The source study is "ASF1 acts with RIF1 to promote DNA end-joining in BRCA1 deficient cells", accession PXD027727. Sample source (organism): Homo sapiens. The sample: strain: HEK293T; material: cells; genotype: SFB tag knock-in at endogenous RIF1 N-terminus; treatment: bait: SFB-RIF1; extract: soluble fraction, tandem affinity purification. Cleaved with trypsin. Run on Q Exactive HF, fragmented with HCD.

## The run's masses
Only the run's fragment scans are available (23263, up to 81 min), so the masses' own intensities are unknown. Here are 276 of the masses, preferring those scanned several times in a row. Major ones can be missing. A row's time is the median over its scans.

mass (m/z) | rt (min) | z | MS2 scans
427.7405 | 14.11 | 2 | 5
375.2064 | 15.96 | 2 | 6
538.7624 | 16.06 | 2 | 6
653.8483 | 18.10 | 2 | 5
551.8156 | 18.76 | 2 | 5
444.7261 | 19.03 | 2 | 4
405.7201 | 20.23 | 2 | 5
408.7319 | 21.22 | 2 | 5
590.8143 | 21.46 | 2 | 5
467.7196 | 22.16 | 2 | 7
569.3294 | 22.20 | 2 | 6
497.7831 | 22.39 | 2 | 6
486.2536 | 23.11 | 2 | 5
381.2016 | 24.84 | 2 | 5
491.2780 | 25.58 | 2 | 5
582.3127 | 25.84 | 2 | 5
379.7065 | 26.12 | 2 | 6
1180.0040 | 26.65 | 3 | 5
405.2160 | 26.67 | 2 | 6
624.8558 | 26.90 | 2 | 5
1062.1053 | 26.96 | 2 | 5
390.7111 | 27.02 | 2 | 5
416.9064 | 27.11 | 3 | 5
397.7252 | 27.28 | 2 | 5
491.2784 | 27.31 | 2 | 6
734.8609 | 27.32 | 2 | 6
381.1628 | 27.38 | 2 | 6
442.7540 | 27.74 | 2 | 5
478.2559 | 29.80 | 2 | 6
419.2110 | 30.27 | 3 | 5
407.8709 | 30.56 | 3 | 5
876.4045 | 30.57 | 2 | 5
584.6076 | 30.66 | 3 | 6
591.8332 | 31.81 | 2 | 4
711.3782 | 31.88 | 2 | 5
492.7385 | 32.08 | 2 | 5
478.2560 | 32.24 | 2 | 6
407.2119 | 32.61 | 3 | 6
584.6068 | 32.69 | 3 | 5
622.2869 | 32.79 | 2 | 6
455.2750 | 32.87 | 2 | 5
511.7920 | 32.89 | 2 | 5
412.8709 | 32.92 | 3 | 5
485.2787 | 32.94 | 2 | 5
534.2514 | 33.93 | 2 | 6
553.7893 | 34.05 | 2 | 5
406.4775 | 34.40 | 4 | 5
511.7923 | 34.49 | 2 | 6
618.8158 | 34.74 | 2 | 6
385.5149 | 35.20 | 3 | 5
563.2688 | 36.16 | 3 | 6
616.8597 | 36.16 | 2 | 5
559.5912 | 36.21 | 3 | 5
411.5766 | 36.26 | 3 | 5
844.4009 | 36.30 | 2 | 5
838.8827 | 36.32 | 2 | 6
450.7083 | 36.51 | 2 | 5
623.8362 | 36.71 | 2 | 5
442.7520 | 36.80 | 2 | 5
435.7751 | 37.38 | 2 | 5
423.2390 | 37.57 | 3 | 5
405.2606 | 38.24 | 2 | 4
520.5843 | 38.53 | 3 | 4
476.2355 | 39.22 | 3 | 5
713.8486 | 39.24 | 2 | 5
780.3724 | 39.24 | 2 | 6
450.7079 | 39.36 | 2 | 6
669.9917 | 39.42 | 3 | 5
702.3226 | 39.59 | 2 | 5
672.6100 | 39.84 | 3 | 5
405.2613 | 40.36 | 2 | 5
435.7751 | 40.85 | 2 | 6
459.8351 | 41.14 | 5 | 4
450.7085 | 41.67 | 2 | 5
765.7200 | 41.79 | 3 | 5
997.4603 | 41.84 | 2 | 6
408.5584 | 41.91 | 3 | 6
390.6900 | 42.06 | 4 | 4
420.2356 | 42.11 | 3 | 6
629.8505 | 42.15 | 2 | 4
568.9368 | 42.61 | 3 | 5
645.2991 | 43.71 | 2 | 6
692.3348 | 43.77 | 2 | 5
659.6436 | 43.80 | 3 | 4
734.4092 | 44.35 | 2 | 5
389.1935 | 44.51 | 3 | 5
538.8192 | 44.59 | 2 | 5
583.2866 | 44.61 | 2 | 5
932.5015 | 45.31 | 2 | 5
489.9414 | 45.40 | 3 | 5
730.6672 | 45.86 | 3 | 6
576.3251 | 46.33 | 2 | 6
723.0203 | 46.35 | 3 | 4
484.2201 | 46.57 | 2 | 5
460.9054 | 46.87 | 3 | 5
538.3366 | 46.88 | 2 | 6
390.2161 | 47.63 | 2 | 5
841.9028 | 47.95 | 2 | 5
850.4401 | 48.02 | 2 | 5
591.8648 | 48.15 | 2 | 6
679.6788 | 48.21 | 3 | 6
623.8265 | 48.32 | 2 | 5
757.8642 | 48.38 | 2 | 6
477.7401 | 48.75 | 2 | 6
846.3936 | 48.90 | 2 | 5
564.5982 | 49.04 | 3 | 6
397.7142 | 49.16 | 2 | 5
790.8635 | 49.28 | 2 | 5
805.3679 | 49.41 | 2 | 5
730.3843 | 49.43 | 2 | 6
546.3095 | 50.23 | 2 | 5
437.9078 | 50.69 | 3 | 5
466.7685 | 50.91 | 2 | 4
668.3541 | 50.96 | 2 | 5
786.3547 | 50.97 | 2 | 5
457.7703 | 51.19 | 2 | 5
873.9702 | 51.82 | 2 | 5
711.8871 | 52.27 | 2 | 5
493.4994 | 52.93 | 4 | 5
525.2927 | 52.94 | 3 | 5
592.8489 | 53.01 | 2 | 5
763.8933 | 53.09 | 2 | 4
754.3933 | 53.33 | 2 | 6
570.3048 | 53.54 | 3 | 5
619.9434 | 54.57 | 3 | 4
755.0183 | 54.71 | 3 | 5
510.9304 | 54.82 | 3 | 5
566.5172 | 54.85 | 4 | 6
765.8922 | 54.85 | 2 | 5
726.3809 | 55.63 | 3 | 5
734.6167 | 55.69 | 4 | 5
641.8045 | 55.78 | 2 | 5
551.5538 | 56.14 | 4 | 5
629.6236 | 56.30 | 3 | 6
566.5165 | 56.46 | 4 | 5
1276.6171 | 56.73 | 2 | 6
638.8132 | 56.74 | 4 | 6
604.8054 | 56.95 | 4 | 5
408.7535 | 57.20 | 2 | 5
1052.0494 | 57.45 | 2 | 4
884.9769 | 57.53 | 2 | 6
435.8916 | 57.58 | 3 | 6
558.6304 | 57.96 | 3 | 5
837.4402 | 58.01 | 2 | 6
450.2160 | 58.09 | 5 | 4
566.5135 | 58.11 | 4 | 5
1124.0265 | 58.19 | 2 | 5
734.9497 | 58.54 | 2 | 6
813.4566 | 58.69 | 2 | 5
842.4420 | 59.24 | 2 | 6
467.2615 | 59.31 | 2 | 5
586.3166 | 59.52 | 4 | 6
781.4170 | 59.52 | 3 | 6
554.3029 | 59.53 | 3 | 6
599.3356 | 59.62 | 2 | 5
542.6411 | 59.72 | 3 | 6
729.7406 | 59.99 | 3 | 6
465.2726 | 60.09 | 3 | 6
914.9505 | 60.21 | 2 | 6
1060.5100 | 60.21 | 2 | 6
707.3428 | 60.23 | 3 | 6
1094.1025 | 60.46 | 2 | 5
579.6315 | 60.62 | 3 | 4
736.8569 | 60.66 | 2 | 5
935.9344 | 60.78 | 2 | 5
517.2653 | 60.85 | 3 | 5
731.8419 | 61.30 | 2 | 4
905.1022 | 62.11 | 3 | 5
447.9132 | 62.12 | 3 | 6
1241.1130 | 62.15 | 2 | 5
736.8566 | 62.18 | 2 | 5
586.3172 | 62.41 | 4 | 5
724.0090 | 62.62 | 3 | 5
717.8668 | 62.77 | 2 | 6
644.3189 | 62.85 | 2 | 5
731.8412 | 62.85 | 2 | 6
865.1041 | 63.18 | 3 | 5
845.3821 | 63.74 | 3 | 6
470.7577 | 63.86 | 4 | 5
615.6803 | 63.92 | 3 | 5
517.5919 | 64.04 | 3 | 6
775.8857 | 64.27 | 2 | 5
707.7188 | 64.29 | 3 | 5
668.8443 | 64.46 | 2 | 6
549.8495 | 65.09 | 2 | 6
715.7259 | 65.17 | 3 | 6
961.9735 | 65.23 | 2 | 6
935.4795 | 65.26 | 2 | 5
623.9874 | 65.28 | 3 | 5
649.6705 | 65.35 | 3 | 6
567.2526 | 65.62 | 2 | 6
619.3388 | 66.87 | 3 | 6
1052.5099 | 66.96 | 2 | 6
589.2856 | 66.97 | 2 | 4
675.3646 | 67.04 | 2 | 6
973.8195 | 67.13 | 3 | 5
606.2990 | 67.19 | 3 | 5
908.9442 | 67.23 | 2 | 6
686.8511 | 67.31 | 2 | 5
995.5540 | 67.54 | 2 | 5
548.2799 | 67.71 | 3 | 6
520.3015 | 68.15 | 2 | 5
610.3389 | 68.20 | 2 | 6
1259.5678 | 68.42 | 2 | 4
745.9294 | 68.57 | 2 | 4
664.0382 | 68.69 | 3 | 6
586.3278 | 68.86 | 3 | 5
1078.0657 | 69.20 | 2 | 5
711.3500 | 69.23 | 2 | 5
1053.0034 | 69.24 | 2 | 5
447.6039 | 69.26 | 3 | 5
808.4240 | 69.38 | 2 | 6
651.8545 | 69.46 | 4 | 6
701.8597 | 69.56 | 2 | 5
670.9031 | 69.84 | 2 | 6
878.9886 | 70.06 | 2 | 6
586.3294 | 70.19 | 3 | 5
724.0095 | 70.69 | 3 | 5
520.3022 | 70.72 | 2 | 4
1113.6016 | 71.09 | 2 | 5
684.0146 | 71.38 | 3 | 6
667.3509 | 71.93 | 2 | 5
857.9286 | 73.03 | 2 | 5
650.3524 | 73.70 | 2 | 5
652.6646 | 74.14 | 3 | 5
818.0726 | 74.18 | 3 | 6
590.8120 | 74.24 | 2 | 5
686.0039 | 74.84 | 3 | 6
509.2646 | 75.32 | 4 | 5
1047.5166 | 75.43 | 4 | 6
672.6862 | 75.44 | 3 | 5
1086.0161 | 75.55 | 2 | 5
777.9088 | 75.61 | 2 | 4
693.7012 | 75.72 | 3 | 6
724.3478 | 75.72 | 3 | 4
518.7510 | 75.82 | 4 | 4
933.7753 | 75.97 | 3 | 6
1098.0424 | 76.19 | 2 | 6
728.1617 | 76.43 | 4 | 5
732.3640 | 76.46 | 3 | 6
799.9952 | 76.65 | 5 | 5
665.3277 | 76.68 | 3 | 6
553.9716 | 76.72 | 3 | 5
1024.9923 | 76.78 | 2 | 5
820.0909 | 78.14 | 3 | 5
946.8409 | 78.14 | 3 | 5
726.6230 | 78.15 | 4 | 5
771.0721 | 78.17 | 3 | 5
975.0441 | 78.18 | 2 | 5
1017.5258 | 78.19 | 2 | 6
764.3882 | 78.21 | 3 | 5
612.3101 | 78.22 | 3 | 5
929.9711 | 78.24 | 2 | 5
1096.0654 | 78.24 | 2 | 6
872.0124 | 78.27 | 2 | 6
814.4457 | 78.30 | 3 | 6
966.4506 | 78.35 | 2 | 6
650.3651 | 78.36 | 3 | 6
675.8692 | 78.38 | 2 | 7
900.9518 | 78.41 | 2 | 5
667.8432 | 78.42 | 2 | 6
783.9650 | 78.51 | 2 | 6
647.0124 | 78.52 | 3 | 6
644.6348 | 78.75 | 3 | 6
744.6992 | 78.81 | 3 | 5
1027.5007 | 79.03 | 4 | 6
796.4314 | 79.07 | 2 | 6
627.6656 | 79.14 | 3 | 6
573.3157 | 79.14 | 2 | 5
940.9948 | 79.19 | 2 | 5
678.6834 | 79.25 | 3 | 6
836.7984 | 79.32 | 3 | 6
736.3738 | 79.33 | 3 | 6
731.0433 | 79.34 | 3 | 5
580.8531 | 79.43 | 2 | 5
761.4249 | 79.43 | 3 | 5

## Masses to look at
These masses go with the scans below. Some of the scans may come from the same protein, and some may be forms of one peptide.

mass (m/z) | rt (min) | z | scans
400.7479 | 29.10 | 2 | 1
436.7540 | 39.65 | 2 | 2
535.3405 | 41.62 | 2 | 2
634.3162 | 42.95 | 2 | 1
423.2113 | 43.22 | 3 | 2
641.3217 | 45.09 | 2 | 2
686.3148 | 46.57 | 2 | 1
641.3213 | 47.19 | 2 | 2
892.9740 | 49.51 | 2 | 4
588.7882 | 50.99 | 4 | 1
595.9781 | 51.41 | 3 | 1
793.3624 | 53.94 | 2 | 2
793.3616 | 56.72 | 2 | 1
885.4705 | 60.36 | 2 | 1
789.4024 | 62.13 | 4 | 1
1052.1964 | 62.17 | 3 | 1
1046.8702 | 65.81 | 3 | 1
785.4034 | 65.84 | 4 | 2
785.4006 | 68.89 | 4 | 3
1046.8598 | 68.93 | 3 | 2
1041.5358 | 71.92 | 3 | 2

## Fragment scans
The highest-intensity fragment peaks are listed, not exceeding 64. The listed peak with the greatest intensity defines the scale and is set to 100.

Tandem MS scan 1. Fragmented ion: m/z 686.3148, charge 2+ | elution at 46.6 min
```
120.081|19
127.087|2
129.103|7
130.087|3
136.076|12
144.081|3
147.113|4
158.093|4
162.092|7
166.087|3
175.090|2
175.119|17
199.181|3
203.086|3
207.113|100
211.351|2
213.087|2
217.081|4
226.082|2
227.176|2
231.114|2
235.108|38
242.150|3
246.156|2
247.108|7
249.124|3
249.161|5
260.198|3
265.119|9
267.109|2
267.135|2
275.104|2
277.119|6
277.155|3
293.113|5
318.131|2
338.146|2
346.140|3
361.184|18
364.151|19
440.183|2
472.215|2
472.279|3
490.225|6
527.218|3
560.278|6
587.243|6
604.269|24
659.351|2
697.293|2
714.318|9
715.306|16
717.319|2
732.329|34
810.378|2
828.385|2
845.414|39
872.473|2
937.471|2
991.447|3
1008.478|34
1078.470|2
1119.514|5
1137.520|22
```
Fragment assignments: 175.12 y1 +R, 361.18 y3 +GE, 490.23 y4 +E, 604.27 y5 +N, 732.33 y6 +Q, 845.41 y7 +L, 1008.48 y8 +Y, 1137.52 y9 +E, 235.11 b2 +SF, 364.15 b3 +E, 527.22 b4 +Y, 158.09 y1-17, 472.22 y4-18, 587.24 y5-17, 714.32 y6-18, 715.31 y6-17, 828.39 y7-17, 991.45 y8-17, 1119.51 y9-18, 346.14 b3-18, 207.11 a2, 242.15 LQ internal, 249.12 FE-28 internal, 249.16 YL-28 internal, 265.12 EY-28 internal, 275.10 EY-18 internal, 277.12 FE internal, 277.16 YL internal, 293.11 EY internal, 440.18 FEY internal, 120.08 Imm-F, 136.08 Imm-Y
Possible peptides:
1. SFEYLQNEGER - 0.99
From: Acetyl-CoA carboxylase 1 (ACACA, Q13085) (or a close relative)

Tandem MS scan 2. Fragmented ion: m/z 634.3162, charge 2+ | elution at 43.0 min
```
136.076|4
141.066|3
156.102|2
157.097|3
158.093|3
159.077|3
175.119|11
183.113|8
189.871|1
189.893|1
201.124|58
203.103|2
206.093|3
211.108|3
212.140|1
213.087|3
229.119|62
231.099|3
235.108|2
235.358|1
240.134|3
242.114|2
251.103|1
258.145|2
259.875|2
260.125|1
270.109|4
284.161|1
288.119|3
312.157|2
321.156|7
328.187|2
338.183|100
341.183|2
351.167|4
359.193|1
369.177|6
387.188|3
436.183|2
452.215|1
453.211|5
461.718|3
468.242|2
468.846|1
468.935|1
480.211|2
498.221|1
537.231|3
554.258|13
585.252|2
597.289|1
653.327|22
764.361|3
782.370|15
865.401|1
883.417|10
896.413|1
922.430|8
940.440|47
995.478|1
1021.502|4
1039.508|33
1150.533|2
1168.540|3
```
Fragment assignments: 175.12 y1 +R, 338.18 y2 +Y, 453.21 y3 +D, 554.26 y4 +T, 653.33 y5 +V, 782.37 y6 +E, 883.42 y7 +T, 940.44 y8 +G, 1039.51 y9 +V, 229.12 b2 +VE, 328.19 b3 +V, 158.09 y1-17, 321.16 y2-17, 436.18 y3-17, 537.23 y4-17, 764.36 y6-18, 865.40 y7-18, 922.43 y8-18, 461.72 y8-18^2+, 1021.50 y9-18, 1150.53 y10-18, 211.11 b2-18, 468.24 b5-18, 597.29 b6-18, 201.12 a2, 141.07 GT-18 internal, 157.10 VG internal, 159.08 GT internal, 203.10 TE-28 internal, 213.09 TE-18 internal, 231.10 TE internal, 240.13 VGT-18 internal, 258.15 VGT internal, 270.11 GTE-18 internal, 288.12 GTE internal, 387.19 EVGT internal, 136.08 Imm-Y
Possible peptides:
1. VEVGTEVTDYR - 0.99
From: Acetyl-CoA carboxylase 1 (ACACA, Q13085)

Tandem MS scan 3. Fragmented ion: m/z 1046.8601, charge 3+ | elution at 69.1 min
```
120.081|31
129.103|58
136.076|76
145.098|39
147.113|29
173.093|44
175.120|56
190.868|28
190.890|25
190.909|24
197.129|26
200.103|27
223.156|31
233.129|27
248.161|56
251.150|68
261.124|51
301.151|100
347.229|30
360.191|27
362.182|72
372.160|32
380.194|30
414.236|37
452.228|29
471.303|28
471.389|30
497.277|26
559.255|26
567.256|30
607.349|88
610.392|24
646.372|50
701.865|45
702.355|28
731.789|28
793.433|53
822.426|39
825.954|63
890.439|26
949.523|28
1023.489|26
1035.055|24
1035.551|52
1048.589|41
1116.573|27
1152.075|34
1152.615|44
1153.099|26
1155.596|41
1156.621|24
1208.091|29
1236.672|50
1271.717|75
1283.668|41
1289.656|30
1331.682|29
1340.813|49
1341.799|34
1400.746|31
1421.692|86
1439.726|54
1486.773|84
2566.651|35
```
Fragment assignments: 147.11 y1 +K, 248.16 y2 +T, 347.23 y3 +V, 607.35 y5 +PY, 822.43 y7 +NT, 1048.59 y9 +LI, 1236.67 y11 +GM, 1035.06 y19^2+, 1116.57 y20^2+ +Y, 1152.08 y21^2+ +A, 1289.66 y23^2+ +FQ, 173.09 b2 +TA, 301.15 b3 +Q, 414.24 b4 +I, 129.10 y1-18, 145.10 a2, 360.19 PYV internal, 120.08 Imm-F, 136.08 Imm-Y, 1035.55 y19^2+ 13C
Possible peptides:
1. TAQIM[Oxidation]FQAYGDKQGPLHGMLINTPYVTK - 0.90
From: Acetyl-CoA carboxylase 1 (ACACA, Q13085)

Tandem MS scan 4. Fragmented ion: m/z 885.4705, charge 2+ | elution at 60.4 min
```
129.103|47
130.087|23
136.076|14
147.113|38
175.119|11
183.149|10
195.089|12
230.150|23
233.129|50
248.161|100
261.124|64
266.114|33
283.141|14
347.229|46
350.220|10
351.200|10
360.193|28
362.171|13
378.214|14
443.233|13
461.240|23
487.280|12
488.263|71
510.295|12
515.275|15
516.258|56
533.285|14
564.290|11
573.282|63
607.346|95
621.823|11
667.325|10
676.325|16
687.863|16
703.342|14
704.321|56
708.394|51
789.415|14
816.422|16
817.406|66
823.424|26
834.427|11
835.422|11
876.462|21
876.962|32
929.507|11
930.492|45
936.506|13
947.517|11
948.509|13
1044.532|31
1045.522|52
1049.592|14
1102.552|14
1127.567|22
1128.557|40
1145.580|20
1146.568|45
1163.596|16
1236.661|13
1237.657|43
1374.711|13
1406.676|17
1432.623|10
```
Against scan 3, the neutral mass is about 1368.63 Da lighter. Recurring here: that scan's y1, y2, y3 and y5.
Fragment assignments: 147.11 y1 +K, 248.16 y2 +T, 347.23 y3 +V, 510.30 y4 +Y, 607.35 y5 +P, 708.39 y6 +T, 823.42 y7 +N[Deamidated], 936.51 y8 +I, 1049.59 y9 +L, 1237.66 y11 +GM, 1374.71 y12 +H, 687.86 y12^2+, 283.14 b3 +QGP, 533.29 b5 +LH, 834.43 b8 +GML, 947.52 b9 +I, 1163.60 b11 +N[Deamidated]T, 129.10 y1-18, 130.09 y1-17, 230.15 y2-18, 266.11 b3-17, 378.21 b4-18, 515.28 b5-18, 516.26 b5-17, 573.28 b6-17, 703.34 b7-18, 704.32 b7-17, 816.42 b8-18, 817.41 b8-17, 929.51 b9-18, 930.49 b9-17, 1044.53 b10-18, 1045.52 b10-17, 1145.58 b11-18, 1146.57 b11-17, 621.82 b12-18^2+, 1406.68 b13-17, 876.46 precursor-18^2+, 876.96 precursor-17^2+, 195.09 HG internal, 233.13 PY-28 internal, 261.12 PY internal, 360.19 PYV internal, 362.17 TPY internal, 461.24 TPYV internal, 136.08 Imm-Y
Possible peptides:
1. QGPLHGMLIN[Deamidated]TPYVTK - 0.99
From: Acetyl-CoA carboxylase 1 (ACACA, Q13085)

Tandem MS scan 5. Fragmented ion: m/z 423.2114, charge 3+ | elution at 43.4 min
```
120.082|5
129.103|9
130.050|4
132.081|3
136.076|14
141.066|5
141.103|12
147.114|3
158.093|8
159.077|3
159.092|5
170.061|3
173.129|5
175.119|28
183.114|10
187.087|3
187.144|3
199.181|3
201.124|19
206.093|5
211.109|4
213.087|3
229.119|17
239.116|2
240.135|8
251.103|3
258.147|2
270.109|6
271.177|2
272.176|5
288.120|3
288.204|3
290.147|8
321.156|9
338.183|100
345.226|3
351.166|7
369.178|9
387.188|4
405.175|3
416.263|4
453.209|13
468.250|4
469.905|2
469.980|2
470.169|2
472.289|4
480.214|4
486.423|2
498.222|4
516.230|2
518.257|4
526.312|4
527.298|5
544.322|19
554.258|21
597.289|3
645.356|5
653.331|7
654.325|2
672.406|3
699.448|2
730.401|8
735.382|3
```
Same neutral mass as scan 2, at another charge and at about the same time. The peaks in common include that scan's b2, y1, y2, y3, y4 and y5.
Fragment assignments: 175.12 y1 +R, 338.18 y2 +Y, 453.21 y3 +D, 554.26 y4 +T, 653.33 y5 +V, 229.12 b2 +VE, 158.09 y1-17, 321.16 y2-17, 211.11 b2-18, 468.25 b5-18, 597.29 b6-18, 201.12 a2, 141.07 GT-18 internal, 159.08 GT internal, 240.14 VGT-18 internal, 258.15 VGT internal, 270.11 GTE-18 internal, 288.12 GTE internal, 387.19 EVGT internal, 136.08 Imm-Y
Possible peptides:
1. VEVGTEVTDYR - 0.99
From: Acetyl-CoA carboxylase 1 (ACACA, Q13085)

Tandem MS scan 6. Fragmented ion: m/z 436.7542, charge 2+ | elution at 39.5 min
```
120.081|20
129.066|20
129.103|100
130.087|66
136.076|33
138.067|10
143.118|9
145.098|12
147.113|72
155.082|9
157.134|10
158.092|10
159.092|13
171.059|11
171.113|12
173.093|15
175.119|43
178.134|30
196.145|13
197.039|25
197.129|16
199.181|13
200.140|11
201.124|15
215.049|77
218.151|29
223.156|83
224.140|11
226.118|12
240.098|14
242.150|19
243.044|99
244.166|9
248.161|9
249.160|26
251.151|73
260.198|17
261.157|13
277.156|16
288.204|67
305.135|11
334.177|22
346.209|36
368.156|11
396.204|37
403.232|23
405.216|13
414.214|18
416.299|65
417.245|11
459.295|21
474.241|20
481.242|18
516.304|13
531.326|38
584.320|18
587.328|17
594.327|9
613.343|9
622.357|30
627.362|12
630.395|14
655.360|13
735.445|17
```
Fragment assignments: 147.11 y1 +K, 218.15 y2 +A, 346.21 y4 +GA, 459.30 y5 +L, 622.36 y6 +Y, 735.45 y7 +L, 251.15 b2 +HL, 414.21 b3 +Y, 584.32 b5 +LG, 655.36 b6 +A, 129.10 y1-18, 130.09 y1-17, 200.14 y2-18, 201.12 y2-17, 396.20 b3-18, 223.16 a2, 627.36 a6, 242.15 LGA internal, 334.18 YLG internal, 405.22 YLGA internal, 136.08 Imm-Y
Possible peptides:
1. HLYLGAAK - 0.99
From: Acetyl-CoA carboxylase 1 (ACACA, Q13085) (or a close relative)

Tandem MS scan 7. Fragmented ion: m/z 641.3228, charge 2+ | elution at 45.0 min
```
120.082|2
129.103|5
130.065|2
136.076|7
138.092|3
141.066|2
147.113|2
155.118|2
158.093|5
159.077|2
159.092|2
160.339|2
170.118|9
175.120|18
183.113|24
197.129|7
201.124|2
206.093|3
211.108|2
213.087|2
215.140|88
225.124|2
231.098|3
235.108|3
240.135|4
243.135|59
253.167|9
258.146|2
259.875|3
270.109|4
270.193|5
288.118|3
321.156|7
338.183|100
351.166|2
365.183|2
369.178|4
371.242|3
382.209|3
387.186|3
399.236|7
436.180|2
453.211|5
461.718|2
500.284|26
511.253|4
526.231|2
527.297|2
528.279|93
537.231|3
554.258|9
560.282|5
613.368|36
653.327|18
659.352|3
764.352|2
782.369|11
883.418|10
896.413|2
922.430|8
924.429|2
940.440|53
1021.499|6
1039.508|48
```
Against scan 2, this peptide measures about 14.01 Da heavier. The peaks in common include that scan's y2, y3, y4, y5, y6, y7, y8 and y9. Moved by the same mass: that scan's b2 to 243.14.
Fragment assignments: 175.12 y1 +R, 338.18 y2 +Y, 453.21 y3 +D, 554.26 y4 +T, 653.33 y5 +V, 782.37 y6 +E, 883.42 y7 +T, 940.44 y8 +G, 1039.51 y9 +V, 243.14 b2 +VE[Methyl], 158.09 y1-17, 321.16 y2-17, 436.18 y3-17, 537.23 y4-17, 922.43 y8-18, 461.72 y8-18^2+, 1021.50 y9-18, 511.25 y9-18^2+, 225.12 b2-18, 215.14 a2, 141.07 GT-18 internal, 159.08 GT internal, 183.11 VT-18 internal, 201.12 VT internal, 213.09 TE-18 internal, 231.10 TE internal, 240.14 VGT-18 internal, 258.15 VGT internal, 270.11 GTE-18 internal, 288.12 GTE internal, 387.19 VGTE internal, 136.08 Imm-Y
Possible peptides:
1. VE[Methyl]VGTEVTDYR - 0.90
From: Acetyl-CoA carboxylase 1 (ACACA, Q13085)

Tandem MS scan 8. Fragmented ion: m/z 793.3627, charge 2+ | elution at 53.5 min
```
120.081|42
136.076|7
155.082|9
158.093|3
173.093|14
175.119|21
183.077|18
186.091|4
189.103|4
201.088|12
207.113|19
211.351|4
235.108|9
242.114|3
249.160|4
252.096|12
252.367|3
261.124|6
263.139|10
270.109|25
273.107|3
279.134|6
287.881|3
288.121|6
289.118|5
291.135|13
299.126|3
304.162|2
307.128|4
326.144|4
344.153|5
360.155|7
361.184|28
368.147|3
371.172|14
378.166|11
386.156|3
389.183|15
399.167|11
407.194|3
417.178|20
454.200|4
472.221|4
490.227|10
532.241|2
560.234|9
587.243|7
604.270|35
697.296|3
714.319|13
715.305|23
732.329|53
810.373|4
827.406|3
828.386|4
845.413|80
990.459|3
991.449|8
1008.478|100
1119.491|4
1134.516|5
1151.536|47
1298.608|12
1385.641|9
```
Relative to scan 1, this peptide measures about 214.10 Da heavier. Recurring here: scan 1's y1, y3, y4, y5, y6, y7 and y8.
Fragment assignments: 175.12 y1 +R, 304.16 y2 +E, 361.18 y3 +G, 490.23 y4 +E, 604.27 y5 +N, 732.33 y6 +Q, 845.41 y7 +L, 1008.48 y8 +Y, 1151.54 y9 +E[Methyl], 1298.61 y10 +F, 1385.64 y11 +S, 201.09 b2 +EA, 288.12 b3 +S, 158.09 y1-17, 344.15 y3-17, 472.22 y4-18, 587.24 y5-17, 714.32 y6-18, 715.31 y6-17, 827.41 y7-18, 828.39 y7-17, 990.46 y8-18, 991.45 y8-17, 1134.52 y9-17, 183.08 b2-18, 270.11 b3-18, 417.18 b4-18, 560.23 b5-18, 173.09 a2, 207.11 SF-28 internal, 235.11 SF internal, 263.14 FE[Methyl]-28 internal, 279.13 E[Methyl]Y-28 internal, 289.12 E[Methyl]Y-18 internal, 291.14 FE[Methyl] internal, 307.13 E[Methyl]Y internal, 360.16 SFE[Methyl]-18 internal, 378.17 SFE[Methyl] internal, 454.20 FE[Methyl]Y internal, 120.08 Imm-F, 136.08 Imm-Y
Possible peptides:
1. EASFE[Methyl]YLQNEGER - 0.90
From: Acetyl-CoA carboxylase 1 (ACACA, Q13085) (or a close relative)

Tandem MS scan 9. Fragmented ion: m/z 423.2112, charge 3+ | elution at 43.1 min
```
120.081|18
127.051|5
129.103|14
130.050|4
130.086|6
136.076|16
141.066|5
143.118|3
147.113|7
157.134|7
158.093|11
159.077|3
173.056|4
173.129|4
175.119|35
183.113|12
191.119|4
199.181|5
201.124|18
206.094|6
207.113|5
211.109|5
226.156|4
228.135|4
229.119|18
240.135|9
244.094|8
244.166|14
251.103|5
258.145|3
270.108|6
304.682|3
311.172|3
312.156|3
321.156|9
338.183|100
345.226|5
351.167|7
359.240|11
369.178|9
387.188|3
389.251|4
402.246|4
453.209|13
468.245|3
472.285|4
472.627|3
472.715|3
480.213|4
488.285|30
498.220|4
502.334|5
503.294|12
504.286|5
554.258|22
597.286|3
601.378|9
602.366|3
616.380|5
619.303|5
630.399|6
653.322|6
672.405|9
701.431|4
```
Same precursor as scan 5 and at about the same time. Recurring here: that scan's b2, y1, y2, y3, y4 and y5.
Fragment assignments: 175.12 y1 +R, 338.18 y2 +Y, 453.21 y3 +D, 554.26 y4 +T, 653.32 y5 +V, 229.12 b2 +VE, 158.09 y1-17, 321.16 y2-17, 211.11 b2-18, 468.25 b5-18, 597.29 b6-18, 201.12 a2, 141.07 GT-18 internal, 159.08 GT internal, 240.14 VGT-18 internal, 258.15 VGT internal, 387.19 EVGT internal, 136.08 Imm-Y
Possible peptides:
1. VEVGTEVTDYR - 0.99
From: Acetyl-CoA carboxylase 1 (ACACA, Q13085)

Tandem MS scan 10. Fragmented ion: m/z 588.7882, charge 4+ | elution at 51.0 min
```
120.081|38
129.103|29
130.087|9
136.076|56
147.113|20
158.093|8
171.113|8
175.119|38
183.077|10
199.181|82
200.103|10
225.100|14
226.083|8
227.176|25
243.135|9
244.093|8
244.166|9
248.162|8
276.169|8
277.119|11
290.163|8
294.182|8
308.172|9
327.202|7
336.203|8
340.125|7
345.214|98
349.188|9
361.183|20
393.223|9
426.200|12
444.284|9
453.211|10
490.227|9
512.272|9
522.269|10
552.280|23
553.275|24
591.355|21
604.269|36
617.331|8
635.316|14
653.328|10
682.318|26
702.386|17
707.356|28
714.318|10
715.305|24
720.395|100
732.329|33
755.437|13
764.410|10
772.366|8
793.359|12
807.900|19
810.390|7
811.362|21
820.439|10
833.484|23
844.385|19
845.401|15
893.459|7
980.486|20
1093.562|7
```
Relative to scan 1, this peptide measures about 980.51 Da heavier. Shared peaks include that scan's y1, y3, y4, y5 and y6.
Fragment assignments: 175.12 y1 +R, 361.18 y3 +GE, 490.23 y4 +E, 604.27 y5 +N, 732.33 y6 +Q, 225.10 b2 +HS, 340.13 b3 +D, 453.21 b4 +L, 552.28 b5 +V, 653.33 b6 +T, 158.09 y1-17, 714.32 y6-18, 715.31 y6-17, 635.32 b6-18, 120.08 Imm-F, 136.08 Imm-Y
Possible peptides:
1. HSDLVTKEASFEYLQNEGER - 0.90
From: Acetyl-CoA carboxylase 1 (ACACA, Q13085)

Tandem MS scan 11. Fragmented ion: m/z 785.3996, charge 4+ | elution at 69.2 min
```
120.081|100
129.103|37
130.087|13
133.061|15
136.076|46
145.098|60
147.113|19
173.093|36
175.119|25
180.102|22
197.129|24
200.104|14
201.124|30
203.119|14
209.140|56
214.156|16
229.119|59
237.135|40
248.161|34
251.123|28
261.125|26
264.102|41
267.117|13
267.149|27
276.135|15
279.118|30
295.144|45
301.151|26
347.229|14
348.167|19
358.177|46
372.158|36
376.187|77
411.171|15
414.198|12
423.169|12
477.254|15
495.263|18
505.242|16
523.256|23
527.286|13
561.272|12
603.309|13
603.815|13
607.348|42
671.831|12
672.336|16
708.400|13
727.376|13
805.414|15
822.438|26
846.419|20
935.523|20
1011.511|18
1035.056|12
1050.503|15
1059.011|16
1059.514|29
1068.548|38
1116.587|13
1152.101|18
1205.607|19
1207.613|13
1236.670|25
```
Same neutral mass as scan 3, in a different charge state and at about the same time. The peaks in common include that scan's y2, y3, y5, y7, y11, y19^2+, y20^2+ and y21^2+.
Fragment assignments: 147.11 y1 +K, 248.16 y2 +T, 347.23 y3 +V, 607.35 y5 +PY, 708.40 y6 +T, 822.44 y7 +N, 935.52 y8 +I, 1236.67 y11 +GML, 1035.06 y19^2+, 1116.59 y20^2+ +Y, 1152.10 y21^2+ +A, 173.09 b2 +TA, 301.15 b3 +Q, 561.27 b5 +IM[Oxidation], 129.10 y1-18, 130.09 y1-17, 805.41 y7-17, 1207.61 y22-17^2+, 145.10 a2, 423.17 M[Oxidation]FQ internal, 120.08 Imm-F, 136.08 Imm-Y
Possible peptides:
1. TAQIM[Oxidation]FQAYGDKQGPLHGMLINTPYVTK - 0.99
From: Acetyl-CoA carboxylase 1 (ACACA, Q13085)

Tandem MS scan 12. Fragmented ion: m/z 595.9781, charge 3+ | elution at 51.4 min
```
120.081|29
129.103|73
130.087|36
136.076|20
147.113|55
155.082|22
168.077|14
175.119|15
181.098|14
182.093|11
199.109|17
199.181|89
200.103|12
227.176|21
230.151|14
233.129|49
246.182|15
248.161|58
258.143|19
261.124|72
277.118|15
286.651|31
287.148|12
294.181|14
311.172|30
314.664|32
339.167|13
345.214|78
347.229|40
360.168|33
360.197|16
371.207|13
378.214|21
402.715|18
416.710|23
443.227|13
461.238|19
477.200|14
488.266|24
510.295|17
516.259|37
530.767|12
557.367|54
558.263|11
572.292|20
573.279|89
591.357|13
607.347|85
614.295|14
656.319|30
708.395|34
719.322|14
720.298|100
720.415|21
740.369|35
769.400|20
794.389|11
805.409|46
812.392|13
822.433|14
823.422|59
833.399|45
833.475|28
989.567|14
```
Compared with scan 4, this peptide measures about 15.99 Da heavier. Shared peaks include scan 4's y1, y2, y3, y4, y5, y6 and y7.
Fragment assignments: 147.11 y1 +K, 248.16 y2 +T, 347.23 y3 +V, 510.30 y4 +Y, 607.35 y5 +P, 708.40 y6 +T, 823.42 y7 +N[Deamidated], 129.10 y1-18, 130.09 y1-17, 230.15 y2-18, 805.41 y7-18, 168.08 b2-18, 378.21 b4-18, 516.26 b5-17, 258.14 b5-18^2+, 572.29 b6-18, 573.28 b6-17, 286.65 b6-18^2+, 360.17 b7-18^2+, 833.40 b8-17, 416.71 b8-18^2+, 530.77 b10-18^2+, 155.08 GP internal, 181.10 TP-18 internal, 199.11 TP internal, 199.18 LI-28 internal, 227.18 LI internal, 233.13 PY-28 internal, 261.12 PY internal, 461.24 TPYV internal, 477.20 N[Deamidated]TPY internal, 136.08 Imm-Y
Possible peptides:
1. QGPLHGM[Oxidation]LIN[Deamidated]TPYVTK - 0.85
From: Acetyl-CoA carboxylase 1 (ACACA, Q13085)

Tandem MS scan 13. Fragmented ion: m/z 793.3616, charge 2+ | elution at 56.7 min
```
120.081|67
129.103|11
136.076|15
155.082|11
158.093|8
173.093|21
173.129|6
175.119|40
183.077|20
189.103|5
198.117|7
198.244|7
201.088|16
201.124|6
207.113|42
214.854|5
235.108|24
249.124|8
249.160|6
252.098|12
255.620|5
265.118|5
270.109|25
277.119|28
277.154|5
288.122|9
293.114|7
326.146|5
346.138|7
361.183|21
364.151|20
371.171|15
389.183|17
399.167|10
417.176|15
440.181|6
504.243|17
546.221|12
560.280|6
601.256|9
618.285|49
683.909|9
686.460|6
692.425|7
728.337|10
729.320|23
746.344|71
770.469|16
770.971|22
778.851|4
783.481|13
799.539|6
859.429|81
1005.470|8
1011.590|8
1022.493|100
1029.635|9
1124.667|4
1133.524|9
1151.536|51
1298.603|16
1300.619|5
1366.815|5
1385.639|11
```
The same precursor as scan 8, but 3 min later. A modification may sit on another residue here, which would move the fragments between the two sites. Shared peaks include that scan's b2, b3, y1, y3, y9, y10 and y11.
Fragment assignments: 175.12 y1 +R, 361.18 y3 +GE, 504.24 y4 +E[Methyl], 618.29 y5 +N, 746.34 y6 +Q, 859.43 y7 +L, 1022.49 y8 +Y, 1151.54 y9 +E, 1298.60 y10 +F, 1385.64 y11 +S, 201.09 b2 +EA, 288.12 b3 +S, 158.09 y1-17, 601.26 y5-17, 728.34 y6-18, 729.32 y6-17, 1005.47 y8-17, 1133.52 y9-18, 183.08 b2-18, 270.11 b3-18, 417.18 b4-18, 546.22 b5-18, 173.09 a2, 207.11 SF-28 internal, 235.11 SF internal, 249.12 FE-28 internal, 249.16 YL-28 internal, 265.12 EY-28 internal, 277.12 FE internal, 277.15 YL internal, 293.11 EY internal, 346.14 SFE-18 internal, 364.15 SFE internal, 440.18 FEY internal, 120.08 Imm-F, 136.08 Imm-Y
Possible peptides:
1. EASFEYLQNE[Methyl]GER - 0.90
From: Acetyl-CoA carboxylase 1 (ACACA, Q13085) (or a close relative)

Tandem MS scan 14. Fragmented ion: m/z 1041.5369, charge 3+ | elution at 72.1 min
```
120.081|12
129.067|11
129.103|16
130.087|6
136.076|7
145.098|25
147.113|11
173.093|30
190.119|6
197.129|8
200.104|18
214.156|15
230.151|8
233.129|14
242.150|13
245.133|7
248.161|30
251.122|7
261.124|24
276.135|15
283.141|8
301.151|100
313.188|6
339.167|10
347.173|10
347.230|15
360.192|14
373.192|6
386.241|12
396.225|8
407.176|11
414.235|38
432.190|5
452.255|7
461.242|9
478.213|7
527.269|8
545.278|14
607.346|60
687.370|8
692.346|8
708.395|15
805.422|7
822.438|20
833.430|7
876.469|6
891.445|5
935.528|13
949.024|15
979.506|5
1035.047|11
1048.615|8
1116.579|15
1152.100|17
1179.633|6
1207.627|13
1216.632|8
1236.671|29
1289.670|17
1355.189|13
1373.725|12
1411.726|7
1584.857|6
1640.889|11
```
Relative to scan 3, this peptide measures about 15.97 Da lighter. Recurring here: scan 3's y3, y5, y7, y11, y19^2+, y20^2+, y21^2+ and y23^2+.
Fragment assignments: 147.11 y1 +K, 248.16 y2 +T, 347.23 y3 +V, 607.35 y5 +PY, 708.40 y6 +T, 822.44 y7 +N, 935.53 y8 +I, 1048.62 y9 +L, 1236.67 y11 +GM, 1373.73 y12 +H, 687.37 y12^2+, 1640.89 y15 +GPL, 949.02 y17^2+ +KQ, 1035.05 y19^2+ +GD, 1116.58 y20^2+ +Y, 1152.10 y21^2+ +A, 1289.67 y23^2+ +FQ, 1355.19 y24^2+ +M, 1411.73 y25^2+ +I, 173.09 b2 +TA, 301.15 b3 +Q, 414.24 b4 +I, 545.28 b5 +M, 692.35 b6 +F, 891.45 b8 +QA, 129.10 y1-18, 130.09 y1-17, 230.15 y2-18, 876.47 y16-17^2+, 1207.63 y22-17^2+, 283.14 b3-18, 396.23 b4-18, 527.27 b5-18, 145.10 a2, 386.24 a4, 200.10 AQ internal, 214.16 QI-28 internal, 233.13 PY-28 internal, 242.15 QI internal, 245.13 IM internal, 261.12 PY internal, 276.14 FQ internal, 313.19 AQI internal, 347.17 FQA internal, 360.19 PYV internal, 373.19 QIM internal, 407.18 MFQ internal, 461.24 TPYV internal, 478.21 MFQA internal, 120.08 Imm-F, 136.08 Imm-Y
Possible peptides:
1. TAQIMFQAYGDKQGPLHGMLINTPYVTK - 0.99
From: Acetyl-CoA carboxylase 1 (ACACA, Q13085)

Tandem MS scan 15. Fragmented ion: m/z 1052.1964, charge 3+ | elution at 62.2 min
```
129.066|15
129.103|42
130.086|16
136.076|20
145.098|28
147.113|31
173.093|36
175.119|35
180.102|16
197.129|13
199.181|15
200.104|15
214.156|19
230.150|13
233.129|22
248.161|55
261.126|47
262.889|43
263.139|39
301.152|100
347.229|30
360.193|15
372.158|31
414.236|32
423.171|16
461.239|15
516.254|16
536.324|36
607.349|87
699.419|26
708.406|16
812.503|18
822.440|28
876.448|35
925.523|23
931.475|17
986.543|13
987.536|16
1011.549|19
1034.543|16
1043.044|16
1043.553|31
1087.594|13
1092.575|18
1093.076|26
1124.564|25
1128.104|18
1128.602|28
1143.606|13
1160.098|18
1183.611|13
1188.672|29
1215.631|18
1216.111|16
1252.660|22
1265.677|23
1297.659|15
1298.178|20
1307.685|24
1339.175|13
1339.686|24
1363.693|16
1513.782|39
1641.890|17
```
Against scan 11, the neutral mass is about 16.00 Da heavier. Shared peaks include scan 11's b2, b3, y1, y2, y3, y5 and y7. Shifted by that mass, divided by the ion's charge: that scan's y11 to 1252.66, y19^2+ to 1043.04, y20^2+ to 1124.56, y21^2+ to 1160.10.
Fragment assignments: 147.11 y1 +K, 248.16 y2 +T, 347.23 y3 +V, 607.35 y5 +PY, 822.44 y7 +NT, 1252.66 y11, 1043.04 y19^2+, 1124.56 y20^2+ +Y, 1160.10 y21^2+ +A, 1297.66 y23^2+ +FQ, 173.09 b2 +TA, 301.15 b3 +Q, 414.24 b4 +I, 129.10 y1-18, 130.09 y1-17, 230.15 y2-18, 1188.67 y11-64, 1034.54 y19-17^2+, 1092.58 y20-64^2+, 1128.10 y21-64^2+, 1215.63 y22-17^2+, 145.10 a2, 360.19 PYV internal, 423.17 M[Oxidation]FQ internal, 461.24 TPYV internal, 136.08 Imm-Y, 1043.55 y19^2+ 13C, 1093.08 y20-64^2+ 13C, 1128.60 y21-64^2+ 13C
Possible peptides:
1. TAQIM[Oxidation]FQAYGDKQGPLHGM[Oxidation]LINTPYVTK - 0.99
From: Acetyl-CoA carboxylase 1 (ACACA, Q13085)

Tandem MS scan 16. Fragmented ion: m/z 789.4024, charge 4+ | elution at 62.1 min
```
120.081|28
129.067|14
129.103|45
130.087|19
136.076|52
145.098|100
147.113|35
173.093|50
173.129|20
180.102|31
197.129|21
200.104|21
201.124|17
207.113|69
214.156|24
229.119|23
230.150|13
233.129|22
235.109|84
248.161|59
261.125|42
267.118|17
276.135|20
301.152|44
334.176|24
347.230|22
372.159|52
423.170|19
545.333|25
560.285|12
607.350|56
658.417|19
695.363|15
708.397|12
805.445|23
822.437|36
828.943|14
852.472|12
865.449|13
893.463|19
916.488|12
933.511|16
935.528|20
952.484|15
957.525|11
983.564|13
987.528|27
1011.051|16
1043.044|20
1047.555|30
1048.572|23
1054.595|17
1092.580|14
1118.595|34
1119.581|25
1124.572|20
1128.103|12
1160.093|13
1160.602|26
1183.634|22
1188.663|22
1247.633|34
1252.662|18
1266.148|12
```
The same neutral mass as scan 15, in a different charge state and at about the same time. Shared peaks include scan 15's y2, y3, y5, y7, y11, y19^2+, y20^2+ and y21^2+.
Fragment assignments: 147.11 y1 +K, 248.16 y2 +T, 347.23 y3 +V, 607.35 y5 +PY, 708.40 y6 +T, 822.44 y7 +N, 935.53 y8 +I, 1252.66 y11 +GM[Oxidation]L, 695.36 y12^2+ +H, 828.94 y15^2+ +GPL, 1043.04 y19^2+, 1124.57 y20^2+ +Y, 1160.09 y21^2+ +A, 865.45 y23^3+ +FQ, 173.09 b2 +TA, 301.15 b3 +Q, 129.10 y1-18, 130.09 y1-17, 230.15 y2-18, 1188.66 y11-64, 1011.05 y19-64^2+, 1092.58 y20-64^2+, 1128.10 y21-64^2+, 145.10 a2, 423.17 M[Oxidation]FQ internal, 120.08 Imm-F, 136.08 Imm-Y, 1160.60 y21^2+ 13C
Possible peptides:
1. TAQIM[Oxidation]FQAYGDKQGPLHGM[Oxidation]LINTPYVTK - 0.99
From: Acetyl-CoA carboxylase 1 (ACACA, Q13085)

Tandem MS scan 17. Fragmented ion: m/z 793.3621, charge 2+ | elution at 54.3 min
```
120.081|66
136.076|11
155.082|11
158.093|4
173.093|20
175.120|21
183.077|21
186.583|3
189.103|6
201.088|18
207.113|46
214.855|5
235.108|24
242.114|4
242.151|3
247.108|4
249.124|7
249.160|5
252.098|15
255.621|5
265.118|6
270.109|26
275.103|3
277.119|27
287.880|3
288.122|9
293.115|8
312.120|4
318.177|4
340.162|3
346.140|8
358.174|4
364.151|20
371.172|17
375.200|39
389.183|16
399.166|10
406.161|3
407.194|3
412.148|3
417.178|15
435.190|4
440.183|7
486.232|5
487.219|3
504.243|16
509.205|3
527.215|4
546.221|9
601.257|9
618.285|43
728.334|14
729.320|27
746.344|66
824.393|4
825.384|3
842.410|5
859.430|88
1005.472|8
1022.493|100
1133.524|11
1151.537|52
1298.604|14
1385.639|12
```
Same precursor as scan 13, but 2 min earlier. A modification may sit on another residue here, which would move the fragments between the two sites. Shared peaks include that scan's y4, y5, y6, y7, y8, y9, y10 and y11.
Fragment assignments: 175.12 y1 +R, 318.18 y2 +E[Methyl], 375.20 y3 +G, 504.24 y4 +E, 618.29 y5 +N, 746.34 y6 +Q, 859.43 y7 +L, 1022.49 y8 +Y, 1151.54 y9 +E, 1298.60 y10 +F, 1385.64 y11 +S, 201.09 b2 +EA, 288.12 b3 +S, 435.19 b4 +F, 158.09 y1-17, 358.17 y3-17, 486.23 y4-18, 487.22 y4-17, 601.26 y5-17, 728.33 y6-18, 729.32 y6-17, 842.41 y7-17, 1005.47 y8-17, 1133.52 y9-18, 183.08 b2-18, 270.11 b3-18, 417.18 b4-18, 546.22 b5-18, 173.09 a2, 407.19 a4, 207.11 SF-28 internal, 235.11 SF internal, 242.15 LQ internal, 249.12 FE-28 internal, 265.12 EY-28 internal, 275.10 EY-18 internal, 277.12 FE internal, 293.12 EY internal, 346.14 SFE-18 internal, 364.15 SFE internal, 440.18 FEY internal, 527.22 SFEY internal, 120.08 Imm-F, 136.08 Imm-Y
Possible peptides:
1. EASFEYLQNEGE[Methyl]R - 0.90
From: Acetyl-CoA carboxylase 1 (ACACA, Q13085) (or a close relative)

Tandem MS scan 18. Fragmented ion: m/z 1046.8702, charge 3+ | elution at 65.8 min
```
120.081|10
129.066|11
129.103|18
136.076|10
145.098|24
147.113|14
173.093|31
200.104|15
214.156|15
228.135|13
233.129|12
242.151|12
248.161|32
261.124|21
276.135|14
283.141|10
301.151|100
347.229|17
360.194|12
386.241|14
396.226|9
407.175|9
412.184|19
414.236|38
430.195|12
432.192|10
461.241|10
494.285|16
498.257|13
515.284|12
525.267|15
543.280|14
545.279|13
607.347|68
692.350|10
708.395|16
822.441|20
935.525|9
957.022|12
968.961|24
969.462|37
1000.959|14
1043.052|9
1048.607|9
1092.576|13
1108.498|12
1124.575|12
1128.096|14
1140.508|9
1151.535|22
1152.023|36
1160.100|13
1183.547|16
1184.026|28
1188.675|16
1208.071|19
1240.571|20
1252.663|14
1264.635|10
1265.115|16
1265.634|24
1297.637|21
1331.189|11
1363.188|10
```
Same neutral mass as scan 11, at another charge, but 3 min earlier. A modification may sit on another residue here, which would move the fragments between the two sites. The peaks in common include that scan's b3, y1, y2, y3, y5, y6, y7 and y8.
Fragment assignments: 147.11 y1 +K, 248.16 y2 +T, 347.23 y3 +V, 607.35 y5 +PY, 708.40 y6 +T, 822.44 y7 +N, 935.53 y8 +I, 1048.61 y9 +L, 1252.66 y11 +GM[Oxidation], 957.02 y17^2+, 1043.05 y19^2+ +GD, 1124.58 y20^2+ +Y, 1160.10 y21^2+ +A, 1363.19 y24^2+ +MFQ, 173.09 b2 +TA, 301.15 b3 +Q, 414.24 b4 +I, 545.28 b5 +M, 692.35 b6 +F, 129.10 y1-18, 1092.58 y20-64^2+, 1128.10 y21-64^2+, 1331.19 y24-64^2+, 283.14 b3-18, 396.23 b4-18, 145.10 a2, 386.24 a4, 200.10 AQ internal, 214.16 QI-28 internal, 228.14 IN internal, 233.13 PY-28 internal, 242.15 QI internal, 261.12 PY internal, 276.14 FQ internal, 360.19 PYV internal, 407.18 MFQ internal, 461.24 TPYV internal, 120.08 Imm-F, 136.08 Imm-Y
Possible peptides:
1. TAQIMFQAYGDKQGPLHGM[Oxidation]LINTPYVTK - 0.99
From: Acetyl-CoA carboxylase 1 (ACACA, Q13085)

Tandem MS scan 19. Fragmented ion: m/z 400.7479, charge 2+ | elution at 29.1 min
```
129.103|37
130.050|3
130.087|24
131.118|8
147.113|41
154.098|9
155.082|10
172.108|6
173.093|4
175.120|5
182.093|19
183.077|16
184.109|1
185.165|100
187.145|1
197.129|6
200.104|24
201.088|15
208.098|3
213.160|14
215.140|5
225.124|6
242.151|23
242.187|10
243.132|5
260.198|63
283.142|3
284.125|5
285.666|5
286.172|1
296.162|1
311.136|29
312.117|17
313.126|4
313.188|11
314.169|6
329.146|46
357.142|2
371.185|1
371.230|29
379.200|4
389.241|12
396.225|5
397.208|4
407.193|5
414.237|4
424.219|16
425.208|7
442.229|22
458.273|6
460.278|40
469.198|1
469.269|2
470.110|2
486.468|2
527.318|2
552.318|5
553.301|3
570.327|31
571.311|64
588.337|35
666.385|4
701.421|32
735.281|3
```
Fragment assignments: 147.11 y1 +K, 260.20 y2 +L, 389.24 y3 +E, 460.28 y4 +A, 588.34 y5 +Q, 701.42 y6 +L, 213.16 b2 +VL, 129.10 y1-18, 130.09 y1-17, 242.19 y2-18, 371.23 y3-18, 570.33 y5-18, 571.31 y5-17, 285.67 y5-18^2+, 185.17 a2, 172.11 QA-28 internal, 173.09 AE-28 internal, 183.08 AE-18 internal, 200.10 QA internal, 201.09 AE internal, 242.15 LQ internal, 296.16 AEL-18 internal, 311.14 QAE-18 internal, 313.19 LQA internal, 314.17 AEL internal, 329.15 QAE internal, 442.23 LQAE internal
Possible peptides:
1. VLQAELK - 0.99
From: Acetyl-CoA carboxylase 1 (ACACA, Q13085)

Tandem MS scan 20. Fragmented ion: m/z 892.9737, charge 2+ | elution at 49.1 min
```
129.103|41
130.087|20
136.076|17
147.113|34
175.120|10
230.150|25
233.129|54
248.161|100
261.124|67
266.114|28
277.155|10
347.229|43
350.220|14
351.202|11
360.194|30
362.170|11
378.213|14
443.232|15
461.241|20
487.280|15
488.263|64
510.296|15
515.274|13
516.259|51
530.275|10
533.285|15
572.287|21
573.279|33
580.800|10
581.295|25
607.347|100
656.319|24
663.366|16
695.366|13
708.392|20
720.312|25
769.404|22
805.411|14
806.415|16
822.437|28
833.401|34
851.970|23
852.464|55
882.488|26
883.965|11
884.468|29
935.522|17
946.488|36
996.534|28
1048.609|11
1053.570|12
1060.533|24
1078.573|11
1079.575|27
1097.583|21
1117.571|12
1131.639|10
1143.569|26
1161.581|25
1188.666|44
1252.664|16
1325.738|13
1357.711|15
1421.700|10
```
Against scan 12, this peptide measures about 0.98 Da lighter. Recurring here: scan 12's y1, y2, y3, y4, y5 and y6. Shifted by that mass: scan 12's y7 to 822.44.
Fragment assignments: 147.11 y1 +K, 248.16 y2 +T, 347.23 y3 +V, 510.30 y4 +Y, 607.35 y5 +P, 708.39 y6 +T, 822.44 y7 +N, 935.52 y8 +I, 1048.61 y9 +L, 1252.66 y11 +GM[Oxidation], 695.37 y12^2+ +H, 533.29 b5, 769.40 b14^2+, 129.10 y1-18, 130.09 y1-17, 230.15 y2-18, 805.41 y7-17, 1131.64 y10-64, 1188.67 y11-64, 663.37 y12-64^2+, 266.11 b3-17, 378.21 b4-18, 515.27 b5-18, 516.26 b5-17, 573.28 b6-17, 720.31 b7-17, 833.40 b8-17, 946.49 b9-17, 1060.53 b10-17, 530.28 b10-18^2+, 1161.58 b11-17, 580.80 b11-18^2+, 581.30 b11-17^2+, 1421.70 b13-17, 883.97 precursor-18^2+, 884.47 precursor-17^2+, 233.13 PY-28 internal, 261.12 PY internal, 360.19 PYV internal, 362.17 TPY internal, 461.24 TPYV internal, 136.08 Imm-Y
Possible peptides:
1. QGPLHGM[Oxidation]LINTPYVTK - 0.99
From: Acetyl-CoA carboxylase 1 (ACACA, Q13085)

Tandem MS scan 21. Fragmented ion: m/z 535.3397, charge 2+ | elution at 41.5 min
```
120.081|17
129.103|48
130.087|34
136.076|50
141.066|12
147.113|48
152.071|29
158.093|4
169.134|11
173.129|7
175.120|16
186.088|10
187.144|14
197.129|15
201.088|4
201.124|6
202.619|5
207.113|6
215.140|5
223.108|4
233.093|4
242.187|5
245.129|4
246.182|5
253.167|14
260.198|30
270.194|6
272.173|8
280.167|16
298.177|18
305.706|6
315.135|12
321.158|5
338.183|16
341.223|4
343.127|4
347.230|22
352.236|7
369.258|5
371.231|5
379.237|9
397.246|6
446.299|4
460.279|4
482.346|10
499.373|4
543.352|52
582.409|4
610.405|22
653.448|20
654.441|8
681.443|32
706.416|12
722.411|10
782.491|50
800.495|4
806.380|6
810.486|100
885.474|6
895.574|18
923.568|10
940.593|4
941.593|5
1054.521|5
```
Against scan 19, this peptide measures about 269.18 Da heavier. The peaks in common include scan 19's y1, y2 and y4. Moved by the same mass: scan 19's b2 to 482.35 (b4 here).
Fragment assignments: 147.11 y1 +K, 260.20 y2 +L, 460.28 y4 +AE, 800.50 y7 +VLQ, 270.19 b2 +LR, 369.26 b3 +V, 482.35 b4 +L, 610.41 b5 +Q, 305.71 b5^2+, 681.44 b6 +A, 341.22 b6^2+, 810.49 b7 +E, 923.57 b8 +L, 129.10 y1-18, 130.09 y1-17, 242.19 y2-18, 371.23 y3-18, 253.17 b2-17, 352.24 b3-17, 582.41 a5, 653.45 a6, 782.49 a7, 895.57 a8, 201.09 AE internal
Possible peptides:
1. LRVLQAELK - 0.99
From: Acetyl-CoA carboxylase 1 (ACACA, Q13085)

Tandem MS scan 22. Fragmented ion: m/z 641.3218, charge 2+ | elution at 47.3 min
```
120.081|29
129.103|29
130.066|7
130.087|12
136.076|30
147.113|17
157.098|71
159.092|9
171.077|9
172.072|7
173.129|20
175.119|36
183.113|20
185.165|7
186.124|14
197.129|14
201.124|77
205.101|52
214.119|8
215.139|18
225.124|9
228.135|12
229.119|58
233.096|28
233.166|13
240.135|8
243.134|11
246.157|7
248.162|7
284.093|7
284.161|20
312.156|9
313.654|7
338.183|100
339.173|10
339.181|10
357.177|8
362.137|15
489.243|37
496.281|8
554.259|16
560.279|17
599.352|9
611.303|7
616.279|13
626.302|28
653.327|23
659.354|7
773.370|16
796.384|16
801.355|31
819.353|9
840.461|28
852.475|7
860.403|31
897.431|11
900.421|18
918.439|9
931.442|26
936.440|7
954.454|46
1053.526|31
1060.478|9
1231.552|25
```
The same precursor as scan 7, but 2 min later. A modification may sit on another residue here, which would move the fragments between the two sites. Recurring here: that scan's y1, y2, y4 and y5.
Fragment assignments: 175.12 y1 +R, 338.18 y2 +Y, 554.26 y4 +TD, 653.33 y5 +V, 796.38 y6 +E[Methyl], 897.43 y7 +T, 954.45 y8 +G, 1053.53 y9 +V, 229.12 b2 +VE, 936.44 y8-18, 611.30 b6-18, 201.12 a2, 136.08 Imm-Y
Possible peptides:
1. VEVGTE[Methyl]VTDYR - 0.90
From: Acetyl-CoA carboxylase 1 (ACACA, Q13085)

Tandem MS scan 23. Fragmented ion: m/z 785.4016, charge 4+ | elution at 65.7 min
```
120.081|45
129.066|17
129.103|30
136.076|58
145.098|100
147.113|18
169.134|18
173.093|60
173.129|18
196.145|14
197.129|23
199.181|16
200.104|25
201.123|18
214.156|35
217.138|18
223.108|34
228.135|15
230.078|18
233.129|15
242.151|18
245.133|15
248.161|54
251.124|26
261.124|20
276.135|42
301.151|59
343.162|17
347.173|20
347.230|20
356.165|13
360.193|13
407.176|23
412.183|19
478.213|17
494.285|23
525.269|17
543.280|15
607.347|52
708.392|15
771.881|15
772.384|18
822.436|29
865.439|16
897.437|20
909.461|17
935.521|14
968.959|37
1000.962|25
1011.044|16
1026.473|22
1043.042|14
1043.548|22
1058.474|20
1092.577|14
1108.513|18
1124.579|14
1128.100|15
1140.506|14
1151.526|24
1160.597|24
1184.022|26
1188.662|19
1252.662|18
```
Same precursor as scan 11, but 3 min earlier. A modification may sit on another residue here, which would move the fragments between the two sites. Shared peaks include that scan's b3, y1, y2, y3, y5, y6, y7 and y8.
Fragment assignments: 147.11 y1 +K, 248.16 y2 +T, 347.23 y3 +V, 607.35 y5 +PY, 708.39 y6 +T, 822.44 y7 +N, 935.52 y8 +I, 1252.66 y11 +GM[Oxidation]L, 1043.04 y19^2+, 1124.58 y20^2+ +Y, 865.44 y23^3+ +FQA, 173.09 b2 +TA, 301.15 b3 +Q, 129.10 y1-18, 1188.66 y11-64, 1011.04 y19-64^2+, 1092.58 y20-64^2+, 145.10 a2, 347.17 FQA internal, 360.19 PYV internal, 407.18 MFQ internal, 478.21 MFQA internal, 120.08 Imm-F, 136.08 Imm-Y, 1043.55 y19^2+ 13C
Possible peptides:
1. TAQIMFQAYGDKQGPLHGM[Oxidation]LINTPYVTK - 0.90
From: Acetyl-CoA carboxylase 1 (ACACA, Q13085)

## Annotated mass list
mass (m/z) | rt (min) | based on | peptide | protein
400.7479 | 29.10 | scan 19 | VLQAELK | ACACA
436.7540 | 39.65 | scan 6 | HLYLGAAK | ACACA (or a close relative)
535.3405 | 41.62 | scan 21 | LRVLQAELK | ACACA
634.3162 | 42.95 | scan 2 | VEVGTEVTDYR | ACACA
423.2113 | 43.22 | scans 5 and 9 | VEVGTEVTDYR | ACACA
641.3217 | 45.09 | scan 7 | VE[Methyl]VGTEVTDYR | ACACA
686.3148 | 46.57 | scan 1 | SFEYLQNEGER | ACACA (or a close relative)
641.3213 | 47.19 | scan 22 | VEVGTE[Methyl]VTDYR | ACACA
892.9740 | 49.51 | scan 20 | QGPLHGM[Oxidation]LINTPYVTK | ACACA
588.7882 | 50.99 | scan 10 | HSDLVTKEASFEYLQNEGER | ACACA
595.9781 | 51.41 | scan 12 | QGPLHGM[Oxidation]LIN[Deamidated]TPYVTK | ACACA
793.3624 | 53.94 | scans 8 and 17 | EASFE[Methyl]YLQNEGER | ACACA (or a close relative)
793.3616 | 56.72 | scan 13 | EASFEYLQNE[Methyl]GER | ACACA (or a close relative)
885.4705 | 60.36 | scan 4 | QGPLHGMLIN[Deamidated]TPYVTK | ACACA
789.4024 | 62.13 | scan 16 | TAQIM[Oxidation]FQAYGDKQGPLHGM[Oxidation]LINTPYVTK | ACACA
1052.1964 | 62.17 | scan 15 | TAQIM[Oxidation]FQAYGDKQGPLHGM[Oxidation]LINTPYVTK | ACACA
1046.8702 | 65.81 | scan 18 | TAQIMFQAYGDKQGPLHGM[Oxidation]LINTPYVTK | ACACA
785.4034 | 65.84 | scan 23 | TAQIMFQAYGDKQGPLHGM[Oxidation]LINTPYVTK | ACACA
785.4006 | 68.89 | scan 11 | TAQIM[Oxidation]FQAYGDKQGPLHGMLINTPYVTK | ACACA
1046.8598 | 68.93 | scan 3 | TAQIM[Oxidation]FQAYGDKQGPLHGMLINTPYVTK | ACACA
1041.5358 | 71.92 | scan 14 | TAQIMFQAYGDKQGPLHGMLINTPYVTK | ACACA

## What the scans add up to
- Scans 1, 2, 3, 4, 5, 6, 7, 8, 9, 10, 11, 12, 13, 14, 15, 16, 17, 18, 19, 20, 21, 22 and 23: 9 peptides of Acetyl-CoA carboxylase 1 (ACACA, Q13085). These scans cover residues 1402-1420, 1429-1448, 1506-1514 and 1553-1580 of its 2346 residues. 3 of the peptides could also come from a close relative.